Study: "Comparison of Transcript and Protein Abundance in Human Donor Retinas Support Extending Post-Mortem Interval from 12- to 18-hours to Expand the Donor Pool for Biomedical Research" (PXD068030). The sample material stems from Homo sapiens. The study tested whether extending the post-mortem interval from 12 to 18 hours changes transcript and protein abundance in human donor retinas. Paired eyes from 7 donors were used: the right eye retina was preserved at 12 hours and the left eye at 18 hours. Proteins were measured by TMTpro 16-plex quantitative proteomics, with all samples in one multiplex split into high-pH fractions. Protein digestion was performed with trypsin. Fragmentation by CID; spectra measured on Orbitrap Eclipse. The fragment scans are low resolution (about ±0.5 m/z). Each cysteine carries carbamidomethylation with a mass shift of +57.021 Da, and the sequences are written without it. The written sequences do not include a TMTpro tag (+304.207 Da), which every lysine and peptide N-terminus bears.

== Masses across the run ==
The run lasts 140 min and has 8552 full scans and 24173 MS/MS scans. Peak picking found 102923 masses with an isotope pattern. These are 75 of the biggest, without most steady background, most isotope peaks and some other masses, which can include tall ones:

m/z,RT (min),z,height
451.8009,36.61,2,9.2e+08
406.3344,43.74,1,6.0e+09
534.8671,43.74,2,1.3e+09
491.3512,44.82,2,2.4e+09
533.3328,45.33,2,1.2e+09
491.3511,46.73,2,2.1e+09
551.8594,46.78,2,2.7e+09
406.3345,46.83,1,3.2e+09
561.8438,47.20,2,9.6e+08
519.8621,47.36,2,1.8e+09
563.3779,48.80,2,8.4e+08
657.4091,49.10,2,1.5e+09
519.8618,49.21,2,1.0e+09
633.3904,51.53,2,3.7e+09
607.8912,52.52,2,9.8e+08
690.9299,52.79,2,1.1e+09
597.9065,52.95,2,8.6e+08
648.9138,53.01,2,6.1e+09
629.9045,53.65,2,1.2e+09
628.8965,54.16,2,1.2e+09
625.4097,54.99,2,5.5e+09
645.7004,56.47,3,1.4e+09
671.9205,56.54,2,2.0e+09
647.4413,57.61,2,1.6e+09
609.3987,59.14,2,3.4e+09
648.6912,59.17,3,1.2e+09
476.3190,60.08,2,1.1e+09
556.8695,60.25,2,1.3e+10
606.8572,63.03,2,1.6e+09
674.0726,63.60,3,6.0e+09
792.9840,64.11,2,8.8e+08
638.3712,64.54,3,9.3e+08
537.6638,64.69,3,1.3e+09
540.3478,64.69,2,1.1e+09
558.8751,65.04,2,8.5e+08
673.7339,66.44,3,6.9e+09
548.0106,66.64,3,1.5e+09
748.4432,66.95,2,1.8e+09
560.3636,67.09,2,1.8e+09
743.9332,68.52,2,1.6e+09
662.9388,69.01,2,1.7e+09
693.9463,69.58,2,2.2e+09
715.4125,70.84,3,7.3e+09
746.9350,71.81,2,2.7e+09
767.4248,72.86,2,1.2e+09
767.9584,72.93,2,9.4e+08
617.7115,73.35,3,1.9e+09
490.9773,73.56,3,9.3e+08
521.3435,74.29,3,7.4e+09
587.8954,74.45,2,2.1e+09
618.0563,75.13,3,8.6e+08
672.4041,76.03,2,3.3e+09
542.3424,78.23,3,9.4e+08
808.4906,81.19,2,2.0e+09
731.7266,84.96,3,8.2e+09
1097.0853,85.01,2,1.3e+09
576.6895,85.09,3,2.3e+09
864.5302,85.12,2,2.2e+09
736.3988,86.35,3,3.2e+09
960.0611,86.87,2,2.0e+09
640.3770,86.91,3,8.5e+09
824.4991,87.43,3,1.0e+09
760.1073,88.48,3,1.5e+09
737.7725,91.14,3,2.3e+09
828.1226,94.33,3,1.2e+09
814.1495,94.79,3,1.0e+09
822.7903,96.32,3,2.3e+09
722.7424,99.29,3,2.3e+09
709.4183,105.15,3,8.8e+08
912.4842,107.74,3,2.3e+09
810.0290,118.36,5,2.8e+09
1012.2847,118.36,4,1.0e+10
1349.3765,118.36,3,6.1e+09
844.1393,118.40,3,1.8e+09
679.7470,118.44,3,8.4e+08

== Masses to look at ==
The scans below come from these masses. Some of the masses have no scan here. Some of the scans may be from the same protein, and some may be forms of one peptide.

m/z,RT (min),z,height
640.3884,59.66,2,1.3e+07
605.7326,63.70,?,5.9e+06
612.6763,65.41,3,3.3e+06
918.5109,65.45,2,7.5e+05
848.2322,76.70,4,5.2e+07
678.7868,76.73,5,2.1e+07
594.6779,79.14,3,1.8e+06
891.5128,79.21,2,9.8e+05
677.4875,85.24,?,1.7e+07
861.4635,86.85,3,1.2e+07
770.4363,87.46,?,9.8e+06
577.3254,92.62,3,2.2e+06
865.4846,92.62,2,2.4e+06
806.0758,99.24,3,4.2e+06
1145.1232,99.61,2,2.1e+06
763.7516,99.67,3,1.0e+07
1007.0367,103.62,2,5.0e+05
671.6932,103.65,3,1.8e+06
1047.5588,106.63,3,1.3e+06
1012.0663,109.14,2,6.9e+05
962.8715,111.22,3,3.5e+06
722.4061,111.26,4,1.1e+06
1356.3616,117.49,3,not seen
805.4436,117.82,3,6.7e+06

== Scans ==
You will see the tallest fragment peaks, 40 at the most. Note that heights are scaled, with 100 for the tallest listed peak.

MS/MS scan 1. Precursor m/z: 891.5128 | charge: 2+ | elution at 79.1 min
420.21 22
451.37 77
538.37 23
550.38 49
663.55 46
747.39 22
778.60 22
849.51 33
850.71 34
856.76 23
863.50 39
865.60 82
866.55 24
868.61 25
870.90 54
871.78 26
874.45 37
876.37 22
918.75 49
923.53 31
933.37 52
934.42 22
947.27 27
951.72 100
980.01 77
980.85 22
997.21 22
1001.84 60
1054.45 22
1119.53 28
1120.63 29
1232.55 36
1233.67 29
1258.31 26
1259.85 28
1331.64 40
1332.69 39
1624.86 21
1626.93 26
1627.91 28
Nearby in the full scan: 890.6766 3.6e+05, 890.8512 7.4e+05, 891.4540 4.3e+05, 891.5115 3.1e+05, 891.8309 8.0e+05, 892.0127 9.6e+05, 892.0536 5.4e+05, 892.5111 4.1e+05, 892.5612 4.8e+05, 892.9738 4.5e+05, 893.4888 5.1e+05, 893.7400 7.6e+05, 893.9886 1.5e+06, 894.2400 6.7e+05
Annotation:
420.21 b1
451.37 y1
550.38 y2
663.55 y3
747.39 b4
849.51 y4
933.37 b5
934.42 b5 isotope
1119.53 b6
1232.55 b7
1233.67 b7 isotope
1331.64 b8
1332.69 b8 isotope
Proposed sequence: DVNNWWIVK
Confidence in the match: 99%
Next best: nothing close

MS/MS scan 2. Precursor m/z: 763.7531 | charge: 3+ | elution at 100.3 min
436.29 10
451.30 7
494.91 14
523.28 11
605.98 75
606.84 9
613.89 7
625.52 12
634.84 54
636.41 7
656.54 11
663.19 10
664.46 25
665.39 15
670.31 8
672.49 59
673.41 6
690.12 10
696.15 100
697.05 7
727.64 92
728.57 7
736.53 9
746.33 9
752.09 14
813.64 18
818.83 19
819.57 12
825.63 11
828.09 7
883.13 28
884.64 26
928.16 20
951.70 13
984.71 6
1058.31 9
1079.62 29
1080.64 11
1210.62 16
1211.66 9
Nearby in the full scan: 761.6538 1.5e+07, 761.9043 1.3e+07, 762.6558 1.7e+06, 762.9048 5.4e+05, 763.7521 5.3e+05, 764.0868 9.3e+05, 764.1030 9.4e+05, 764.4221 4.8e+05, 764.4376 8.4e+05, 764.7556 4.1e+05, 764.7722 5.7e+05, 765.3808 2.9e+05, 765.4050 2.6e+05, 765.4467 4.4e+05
Annotation:
605.98 y11²⁺
636.41 a3
656.54 y12²⁺
664.46 b3
672.49 y6
673.41 y6 isotope
727.64 y13-H2O²⁺
736.53 y13²⁺
813.64 y15²⁺
1058.31 b17²⁺
1079.62 b7
1080.64 b7 isotope
1210.62 y11
1211.66 y11 isotope
Proposed sequence: VLFPGCTPPACLLDGLVR
Confidence in the match: 90%
Next best: nothing close

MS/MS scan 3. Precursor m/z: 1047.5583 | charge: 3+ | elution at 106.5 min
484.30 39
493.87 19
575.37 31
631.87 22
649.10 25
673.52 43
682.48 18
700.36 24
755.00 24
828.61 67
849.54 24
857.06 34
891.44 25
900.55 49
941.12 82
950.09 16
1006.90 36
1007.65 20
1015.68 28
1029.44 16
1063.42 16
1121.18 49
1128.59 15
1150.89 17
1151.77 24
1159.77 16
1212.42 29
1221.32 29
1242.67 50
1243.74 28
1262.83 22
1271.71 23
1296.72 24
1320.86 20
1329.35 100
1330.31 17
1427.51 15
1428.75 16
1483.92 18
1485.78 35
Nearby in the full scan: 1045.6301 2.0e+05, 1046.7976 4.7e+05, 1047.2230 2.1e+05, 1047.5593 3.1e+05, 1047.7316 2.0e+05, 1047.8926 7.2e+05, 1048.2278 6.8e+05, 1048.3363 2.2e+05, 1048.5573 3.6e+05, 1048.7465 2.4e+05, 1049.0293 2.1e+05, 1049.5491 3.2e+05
Annotation:
484.30 y4
493.87 b6²⁺
575.37 a3 or b7²⁺
631.87 b8²⁺
682.48 b9²⁺ or y6-H2O
700.36 y6
828.61 b11²⁺
849.54 b5
857.06 b12²⁺
891.44 b13-H2O²⁺
900.55 y8
941.12 b14-H2O²⁺
950.09 b14²⁺
1006.90 b15²⁺
1015.68 y9
1063.42 b16²⁺
1121.18 b17²⁺
1128.59 y10
1221.32 b19²⁺
1242.67 y11
1243.74 y11 isotope
1262.83 b8 or b20-H2O²⁺
1271.71 b20²⁺
1329.35 b21²⁺
1427.51 b23²⁺
1428.75 y13
1483.92 b24²⁺
1485.78 y14
Proposed sequence: ALNVFHYLTYEGSVNLDSITDPVLR
Confidence in the match: 99%
Next best: nothing close

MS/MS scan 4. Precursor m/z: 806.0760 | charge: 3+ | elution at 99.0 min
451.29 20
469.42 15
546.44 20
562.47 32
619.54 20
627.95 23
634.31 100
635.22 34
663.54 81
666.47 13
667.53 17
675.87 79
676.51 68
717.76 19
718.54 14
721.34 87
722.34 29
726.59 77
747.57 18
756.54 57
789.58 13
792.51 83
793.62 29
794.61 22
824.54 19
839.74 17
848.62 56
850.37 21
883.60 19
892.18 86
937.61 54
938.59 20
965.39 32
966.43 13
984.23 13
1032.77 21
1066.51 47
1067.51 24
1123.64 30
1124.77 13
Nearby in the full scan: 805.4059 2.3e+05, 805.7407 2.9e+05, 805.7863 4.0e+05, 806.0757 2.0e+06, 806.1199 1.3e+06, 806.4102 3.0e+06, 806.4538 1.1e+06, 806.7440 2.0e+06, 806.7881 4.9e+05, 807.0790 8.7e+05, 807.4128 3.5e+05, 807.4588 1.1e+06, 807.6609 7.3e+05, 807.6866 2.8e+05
Annotation:
469.42 b6²⁺
619.54 b8²⁺
634.31 y5
635.22 y5 isotope
666.47 b3
675.87 b9²⁺
721.34 y6
722.34 y6 isotope
726.59 b10²⁺
824.54 b5
848.62 b12²⁺
850.37 y7
892.18 b13²⁺
937.61 b6
938.59 b6 isotope
965.39 y8
966.43 y8 isotope
1032.77 b16-H2O²⁺
1066.51 y9
1067.51 y9 isotope
1123.64 b7
1124.77 b7 isotope
Proposed sequence: FTLSALWNLTDESPTTCR
Confidence in the match: 99%
Next best: nothing close

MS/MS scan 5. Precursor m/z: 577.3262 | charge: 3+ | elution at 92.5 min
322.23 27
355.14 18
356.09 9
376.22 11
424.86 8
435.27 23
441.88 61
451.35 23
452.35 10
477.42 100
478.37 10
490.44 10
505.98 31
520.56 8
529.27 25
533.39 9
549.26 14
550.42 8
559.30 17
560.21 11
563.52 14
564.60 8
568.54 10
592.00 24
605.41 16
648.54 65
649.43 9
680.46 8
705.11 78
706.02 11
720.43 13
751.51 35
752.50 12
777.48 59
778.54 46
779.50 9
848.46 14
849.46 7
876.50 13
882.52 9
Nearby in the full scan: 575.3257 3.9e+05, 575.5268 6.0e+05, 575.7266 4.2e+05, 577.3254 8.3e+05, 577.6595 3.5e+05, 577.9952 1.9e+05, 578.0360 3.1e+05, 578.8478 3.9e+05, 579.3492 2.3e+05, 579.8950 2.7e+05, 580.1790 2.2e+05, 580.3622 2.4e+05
Annotation:
322.23 y2
376.22 a1 or b4²⁺
424.86 y8²⁺
435.27 y3
441.88 b5²⁺
477.42 b6²⁺
490.44 y9²⁺
505.98 b7²⁺
563.52 b8²⁺
592.00 b9²⁺
605.41 y5
648.54 b10²⁺
680.46 b3
705.11 b11²⁺
720.43 y6
751.51 b4
752.50 b4 isotope
777.48 y7
848.46 y8
849.46 y8 isotope
882.52 b5
Proposed sequence: VIYAMAGDGLLFR
Confidence in the match: 99%
Next best: nothing close

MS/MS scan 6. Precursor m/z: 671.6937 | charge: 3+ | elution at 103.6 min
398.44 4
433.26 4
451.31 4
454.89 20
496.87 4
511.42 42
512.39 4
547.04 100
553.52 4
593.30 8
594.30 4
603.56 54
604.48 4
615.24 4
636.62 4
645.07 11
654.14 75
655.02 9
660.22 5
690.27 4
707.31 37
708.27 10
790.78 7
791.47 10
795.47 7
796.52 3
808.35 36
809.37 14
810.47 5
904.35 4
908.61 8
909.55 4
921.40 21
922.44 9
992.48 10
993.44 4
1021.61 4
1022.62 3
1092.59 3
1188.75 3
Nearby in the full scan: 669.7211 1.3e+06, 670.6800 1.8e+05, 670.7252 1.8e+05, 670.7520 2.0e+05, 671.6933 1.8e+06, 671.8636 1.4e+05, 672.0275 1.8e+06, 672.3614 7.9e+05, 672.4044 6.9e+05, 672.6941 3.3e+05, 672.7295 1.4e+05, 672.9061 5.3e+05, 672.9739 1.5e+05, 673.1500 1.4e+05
Annotation:
433.26 y3
454.89 b5²⁺
496.87 y8²⁺
511.42 b6²⁺
547.04 b7²⁺
593.30 y4
594.30 y4 isotope
603.56 b8²⁺
645.07 b9-H2O²⁺
654.14 b9²⁺
690.27 y5-NH3
707.31 y5
708.27 y5 isotope
795.47 b4
796.52 b4 isotope
808.35 y6
809.37 y6 isotope
908.61 b5
909.55 b5 isotope
921.40 y7
922.44 y7 isotope
992.48 y8
993.44 y8 isotope
1021.61 b6
1022.62 b6 isotope
1092.59 b7
Proposed sequence: FTELLLAITNCEER
Confidence in the match: 99%
Next best: nothing close

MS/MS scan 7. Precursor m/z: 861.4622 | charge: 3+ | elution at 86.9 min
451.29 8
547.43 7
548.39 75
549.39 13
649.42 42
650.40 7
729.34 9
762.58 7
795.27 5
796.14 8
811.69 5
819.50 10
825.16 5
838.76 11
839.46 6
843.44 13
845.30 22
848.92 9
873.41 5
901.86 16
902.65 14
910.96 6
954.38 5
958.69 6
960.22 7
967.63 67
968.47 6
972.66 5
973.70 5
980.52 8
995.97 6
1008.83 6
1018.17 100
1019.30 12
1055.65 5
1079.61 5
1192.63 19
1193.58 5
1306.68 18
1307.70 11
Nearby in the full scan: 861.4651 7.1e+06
Annotation:
451.29 y1
548.39 y2
549.39 y2 isotope
649.42 y3
650.40 y3 isotope
729.34 b9-H2O²⁺ or b9-NH3²⁺
762.58 y4
819.50 y5
838.76 b11²⁺
873.41 b12-H2O²⁺
901.86 b13-H2O²⁺
910.96 b13²⁺
958.69 b14-H2O²⁺
967.63 b14²⁺
980.52 b4
1018.17 b15²⁺
1079.61 b5
1192.63 b6
1193.58 b6 isotope
1306.68 b7
1307.70 b7 isotope
Proposed sequence: YYYWVINPADSSGITPK
Confidence in the match: 99%
Next best: nothing close

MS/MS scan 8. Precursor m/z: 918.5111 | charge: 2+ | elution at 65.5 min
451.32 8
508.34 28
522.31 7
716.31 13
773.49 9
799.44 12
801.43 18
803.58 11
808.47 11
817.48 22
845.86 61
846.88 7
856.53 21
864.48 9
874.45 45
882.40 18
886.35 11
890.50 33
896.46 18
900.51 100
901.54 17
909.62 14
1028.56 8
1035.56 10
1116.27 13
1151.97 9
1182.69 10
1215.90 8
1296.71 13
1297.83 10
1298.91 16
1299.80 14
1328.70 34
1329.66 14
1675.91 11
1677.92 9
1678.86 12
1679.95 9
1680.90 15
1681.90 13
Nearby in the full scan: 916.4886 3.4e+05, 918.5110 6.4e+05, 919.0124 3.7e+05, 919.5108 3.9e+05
Annotation:
451.32 y1
508.34 y2
716.31 y10²⁺
773.49 a4
801.43 b4
808.47 y5
896.46 b5-H2O
909.62 p-H2O²⁺
1028.56 b6
1035.56 y7
1182.69 y8
1328.70 b9
Proposed sequence: TTFFLNANDGK
Confidence in the match: 99%
Next best: nothing close

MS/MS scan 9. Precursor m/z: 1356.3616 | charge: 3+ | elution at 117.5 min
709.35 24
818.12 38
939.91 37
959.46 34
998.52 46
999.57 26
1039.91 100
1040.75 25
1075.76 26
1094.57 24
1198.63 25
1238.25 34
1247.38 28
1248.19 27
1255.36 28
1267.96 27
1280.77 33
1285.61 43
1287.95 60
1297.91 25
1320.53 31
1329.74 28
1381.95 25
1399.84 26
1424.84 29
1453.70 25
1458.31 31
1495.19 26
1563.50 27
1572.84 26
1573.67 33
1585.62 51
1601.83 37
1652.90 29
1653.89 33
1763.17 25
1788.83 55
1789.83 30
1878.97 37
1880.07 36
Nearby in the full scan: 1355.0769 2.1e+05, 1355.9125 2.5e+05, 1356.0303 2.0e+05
Annotation:
709.35 y7
998.52 y10
999.57 y10 isotope
1198.63 y12
1238.25 b20-H2O²⁺
1247.38 b20²⁺
1285.61 y13
1297.91 b21²⁺
1381.95 b22-H2O²⁺
1424.84 a10
1453.70 y14-H2O
1572.84 y15
1652.90 b12
1653.89 b12 isotope
1788.83 y17
1789.83 y17 isotope
1878.97 b14
1880.07 b14 isotope
Proposed sequence: LEGLLENTDYTVLLQAAQDTTWSSITSTAFTTGGR with an M+2 precursor
Confidence in the match: 85%
Next best: nothing close

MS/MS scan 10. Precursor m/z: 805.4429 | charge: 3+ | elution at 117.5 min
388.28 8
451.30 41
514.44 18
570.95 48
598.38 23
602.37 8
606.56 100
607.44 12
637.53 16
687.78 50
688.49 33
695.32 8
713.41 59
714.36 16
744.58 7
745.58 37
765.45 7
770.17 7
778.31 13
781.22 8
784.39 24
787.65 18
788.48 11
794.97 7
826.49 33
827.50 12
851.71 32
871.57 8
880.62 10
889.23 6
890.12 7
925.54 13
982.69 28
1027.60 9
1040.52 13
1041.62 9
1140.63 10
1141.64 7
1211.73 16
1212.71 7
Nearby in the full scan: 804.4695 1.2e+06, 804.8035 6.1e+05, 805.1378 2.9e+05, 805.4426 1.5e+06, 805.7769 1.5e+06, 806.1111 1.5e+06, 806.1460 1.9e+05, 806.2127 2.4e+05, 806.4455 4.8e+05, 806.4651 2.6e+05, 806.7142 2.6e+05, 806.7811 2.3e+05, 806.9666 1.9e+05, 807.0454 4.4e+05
Annotation:
451.30 y1
514.44 b6²⁺
570.95 b7²⁺
598.38 y2
602.37 y7²⁺
606.56 b8²⁺
687.78 b9²⁺
695.32 y3-H2O
713.41 y3
714.36 y3 isotope
745.58 b10²⁺
765.45 b4
794.97 b11²⁺
826.49 y4
827.50 y4 isotope
851.71 b12²⁺
880.62 b5
925.54 y5
982.69 b14²⁺
1027.60 b6
1040.52 y6
1041.62 y6 isotope
1140.63 b7
1141.64 b7 isotope
1211.73 b8
1212.71 b8 isotope
Proposed sequence: ITFVDFLAYDVLDM[+15.9949]K
Confidence in the match: 99%
Next best: nothing close

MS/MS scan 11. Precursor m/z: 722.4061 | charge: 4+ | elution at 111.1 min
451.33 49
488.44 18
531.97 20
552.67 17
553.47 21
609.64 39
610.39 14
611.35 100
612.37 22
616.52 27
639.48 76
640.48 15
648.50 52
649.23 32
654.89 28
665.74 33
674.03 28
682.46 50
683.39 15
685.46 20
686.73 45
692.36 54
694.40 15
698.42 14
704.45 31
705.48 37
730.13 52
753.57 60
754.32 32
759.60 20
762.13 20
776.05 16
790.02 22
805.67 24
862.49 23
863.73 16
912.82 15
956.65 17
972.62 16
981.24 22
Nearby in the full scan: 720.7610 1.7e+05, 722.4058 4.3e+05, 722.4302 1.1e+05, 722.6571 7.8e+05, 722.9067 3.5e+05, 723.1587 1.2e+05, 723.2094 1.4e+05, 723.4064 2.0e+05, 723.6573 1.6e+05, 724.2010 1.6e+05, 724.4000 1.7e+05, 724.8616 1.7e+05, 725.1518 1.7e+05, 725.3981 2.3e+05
Annotation:
451.33 y1
611.35 y2
612.37 y2 isotope
654.89 y9²⁺
674.03 b10-H2O²⁺
682.46 y3
683.39 y3 isotope
705.48 y10²⁺
762.13 y11²⁺
790.02 b12²⁺
805.67 y12²⁺
862.49 b5
956.65 y15²⁺
981.24 b16-H2O²⁺
Proposed sequence: LESLDISNTSITDITALLACK
Confidence in the match: 99%
Next best: nothing close

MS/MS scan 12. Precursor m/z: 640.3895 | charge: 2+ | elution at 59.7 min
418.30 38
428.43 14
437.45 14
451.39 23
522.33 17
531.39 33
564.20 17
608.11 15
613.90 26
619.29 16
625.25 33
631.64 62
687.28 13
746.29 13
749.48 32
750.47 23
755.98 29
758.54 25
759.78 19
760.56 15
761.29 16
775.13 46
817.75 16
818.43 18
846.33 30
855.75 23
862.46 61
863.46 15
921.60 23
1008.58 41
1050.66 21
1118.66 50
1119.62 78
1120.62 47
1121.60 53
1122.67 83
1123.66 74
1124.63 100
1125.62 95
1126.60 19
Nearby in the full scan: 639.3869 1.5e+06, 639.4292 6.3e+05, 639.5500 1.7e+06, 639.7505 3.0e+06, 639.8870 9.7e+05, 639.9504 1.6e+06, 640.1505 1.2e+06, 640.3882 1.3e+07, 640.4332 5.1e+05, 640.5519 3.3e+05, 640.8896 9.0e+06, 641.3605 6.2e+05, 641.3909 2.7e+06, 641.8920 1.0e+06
Annotation:
418.30 b1
522.33 y4
531.39 b2
619.29 y5-NH3
631.64 p-H2O²⁺
749.48 y6
758.54 b4
862.46 y7
863.46 y7 isotope
921.60 b5
1008.58 b6
Proposed sequence: LILNYSPR
Confidence in the match: 98%
Next best: nothing close

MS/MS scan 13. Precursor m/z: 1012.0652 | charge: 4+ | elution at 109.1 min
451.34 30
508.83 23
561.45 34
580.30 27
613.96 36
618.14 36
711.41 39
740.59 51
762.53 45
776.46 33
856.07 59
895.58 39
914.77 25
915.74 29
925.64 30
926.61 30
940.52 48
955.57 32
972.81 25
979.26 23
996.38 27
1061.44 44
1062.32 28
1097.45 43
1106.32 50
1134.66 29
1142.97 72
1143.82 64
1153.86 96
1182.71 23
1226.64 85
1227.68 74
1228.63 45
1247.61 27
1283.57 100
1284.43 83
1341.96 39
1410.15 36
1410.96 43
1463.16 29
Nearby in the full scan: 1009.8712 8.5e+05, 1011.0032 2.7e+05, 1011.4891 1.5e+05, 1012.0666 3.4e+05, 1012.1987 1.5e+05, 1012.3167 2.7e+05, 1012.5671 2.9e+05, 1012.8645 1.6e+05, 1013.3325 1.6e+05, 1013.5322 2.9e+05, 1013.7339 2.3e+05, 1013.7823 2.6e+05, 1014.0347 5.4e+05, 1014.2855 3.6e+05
Annotation:
508.83 y9²⁺
613.96 y11²⁺
740.59 y14²⁺
895.58 b6
1061.44 b14²⁺
1142.97 b15²⁺
1226.64 y11
1227.68 y11 isotope
1247.61 b17²⁺
1283.57 b18²⁺
1410.15 b21²⁺
Proposed sequence: SIFGDALLIEPLDKYPLAPGVPLPSPQDLM[+15.9949]GR with an M+1 precursor
Confidence in the match: 60%
Next best: nothing close

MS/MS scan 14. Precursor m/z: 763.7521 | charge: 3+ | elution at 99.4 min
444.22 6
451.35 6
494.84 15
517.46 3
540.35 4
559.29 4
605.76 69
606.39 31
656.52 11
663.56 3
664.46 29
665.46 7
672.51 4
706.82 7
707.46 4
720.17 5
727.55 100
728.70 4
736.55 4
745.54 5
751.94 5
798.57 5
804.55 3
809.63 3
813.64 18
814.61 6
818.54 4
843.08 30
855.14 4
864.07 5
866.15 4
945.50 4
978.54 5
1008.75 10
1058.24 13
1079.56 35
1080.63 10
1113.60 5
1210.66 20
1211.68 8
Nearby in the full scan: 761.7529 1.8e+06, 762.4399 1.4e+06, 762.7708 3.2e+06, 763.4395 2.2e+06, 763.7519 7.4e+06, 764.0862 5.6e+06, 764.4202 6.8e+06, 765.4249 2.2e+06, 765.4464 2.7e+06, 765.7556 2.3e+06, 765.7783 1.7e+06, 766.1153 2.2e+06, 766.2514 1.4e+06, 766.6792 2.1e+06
The same precursor as scan 2. Shared peaks include scan 2's b7, b17²⁺, y6, y11, y11²⁺, y12²⁺, y13²⁺ and y15²⁺.
Annotation:
444.22 y4
517.46 b2
559.29 y5
605.76 y11²⁺
656.52 y12²⁺
664.46 b3
665.46 b3 isotope
672.51 y6
727.55 y13-H2O²⁺
736.55 y13²⁺
804.55 y15-H2O²⁺
809.63 b12²⁺
813.64 y15²⁺
818.54 b5
866.15 b13²⁺
945.50 y8
978.54 b6
1008.75 b16²⁺
1058.24 b17²⁺
1079.56 b7
1080.63 b7 isotope
1113.60 y10
1210.66 y11
1211.68 y11 isotope
Proposed sequence: VLFPGCTPPACLLDGLVR
Confidence in the match: 99%
Next best: nothing close

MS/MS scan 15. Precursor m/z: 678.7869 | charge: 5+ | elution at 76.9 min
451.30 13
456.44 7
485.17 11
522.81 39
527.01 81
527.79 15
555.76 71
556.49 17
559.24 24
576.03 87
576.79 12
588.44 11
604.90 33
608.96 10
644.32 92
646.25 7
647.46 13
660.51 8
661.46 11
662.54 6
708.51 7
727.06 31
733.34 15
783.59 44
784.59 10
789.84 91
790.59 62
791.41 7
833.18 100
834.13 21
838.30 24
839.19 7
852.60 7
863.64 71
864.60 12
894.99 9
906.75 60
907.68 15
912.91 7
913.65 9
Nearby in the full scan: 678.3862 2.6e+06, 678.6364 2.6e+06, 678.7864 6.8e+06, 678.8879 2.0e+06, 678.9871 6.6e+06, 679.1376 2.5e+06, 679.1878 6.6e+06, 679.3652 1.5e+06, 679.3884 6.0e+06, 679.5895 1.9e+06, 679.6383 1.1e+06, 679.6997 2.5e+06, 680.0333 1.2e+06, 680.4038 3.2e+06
Annotation:
451.30 y1
556.49 b7²⁺
708.51 y3
727.06 b10²⁺
783.59 b11²⁺
833.18 b12²⁺
863.64 y9²⁺
894.99 b18³⁺
906.75 b13²⁺
912.91 y10²⁺
Proposed sequence: IDTHNIIVNQLVFPDPEKPCK
Confidence in the match: 90%
Next best: nothing close

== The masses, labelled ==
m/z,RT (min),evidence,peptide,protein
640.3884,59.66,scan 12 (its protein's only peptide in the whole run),LILNYSPR,TNR (rests on one peptide)
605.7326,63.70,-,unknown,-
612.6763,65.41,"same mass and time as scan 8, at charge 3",TTFFLNANDGK,NBEA
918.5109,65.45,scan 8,TTFFLNANDGK,NBEA
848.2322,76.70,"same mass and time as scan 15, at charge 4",IDTHNIIVNQLVFPDPEKPCK,GET3
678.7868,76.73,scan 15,IDTHNIIVNQLVFPDPEKPCK,GET3
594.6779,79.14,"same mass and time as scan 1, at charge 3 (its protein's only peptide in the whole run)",DVNNWWIVK,POMT1 (rests on one peptide)
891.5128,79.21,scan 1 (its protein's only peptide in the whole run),DVNNWWIVK,POMT1 (rests on one peptide)
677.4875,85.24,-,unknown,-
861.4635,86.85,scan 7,YYYWVINPADSSGITPK,NBEA
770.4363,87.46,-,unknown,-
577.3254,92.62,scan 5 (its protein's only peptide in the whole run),VIYAMAGDGLLFR,SLC7A14 (rests on one peptide)
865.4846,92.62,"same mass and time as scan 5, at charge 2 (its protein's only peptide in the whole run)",VIYAMAGDGLLFR,SLC7A14 (rests on one peptide)
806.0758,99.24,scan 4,FTLSALWNLTDESPTTCR,ZYG11B
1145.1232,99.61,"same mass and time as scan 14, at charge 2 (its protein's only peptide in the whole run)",VLFPGCTPPACLLDGLVR,MAP1S (rests on one peptide)
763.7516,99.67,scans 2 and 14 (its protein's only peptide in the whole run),VLFPGCTPPACLLDGLVR,MAP1S (rests on one peptide)
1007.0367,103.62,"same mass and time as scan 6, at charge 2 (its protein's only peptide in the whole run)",FTELLLAITNCEER,CYLD (rests on one peptide)
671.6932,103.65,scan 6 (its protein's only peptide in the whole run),FTELLLAITNCEER,CYLD (rests on one peptide)
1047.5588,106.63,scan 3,ALNVFHYLTYEGSVNLDSITDPVLR,NBEA
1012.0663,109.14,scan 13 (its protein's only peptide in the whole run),SIFGDALLIEPLDKYPLAPGVPLPSPQDLM[+15.9949]GR with an M+1 precursor (uncertain),"PLCB3, if the peptide is right (rests on one peptide)"
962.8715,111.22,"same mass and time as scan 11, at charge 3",LESLDISNTSITDITALLACK,ZYG11B
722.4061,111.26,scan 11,LESLDISNTSITDITALLACK,ZYG11B
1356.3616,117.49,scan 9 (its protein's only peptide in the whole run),LEGLLENTDYTVLLQAAQDTTWSSITSTAFTTGGR with an M+2 precursor,TNR (rests on one peptide)
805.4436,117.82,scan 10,ITFVDFLAYDVLDM[+15.9949]K,GSTM5

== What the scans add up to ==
- Scans 3, 7 and 8: 3 peptides of Neurobeachin (NBEA, Q8NFP9). These scans cover residues 649-665, 2396-2406 and 2514-2538 of its 2946 residues.
- Scans 4 and 11: 2 peptides of Protein zyg-11 homolog B (ZYG11B, Q9C0D3). These scans cover residues 188-208 and 516-533 of its 744 residues.
- Scans 9 and 12: 2 peptides of Tenascin-R (TNR, Q92752). These scans cover residues 804-811 and 1096-1130 of its 1358 residues.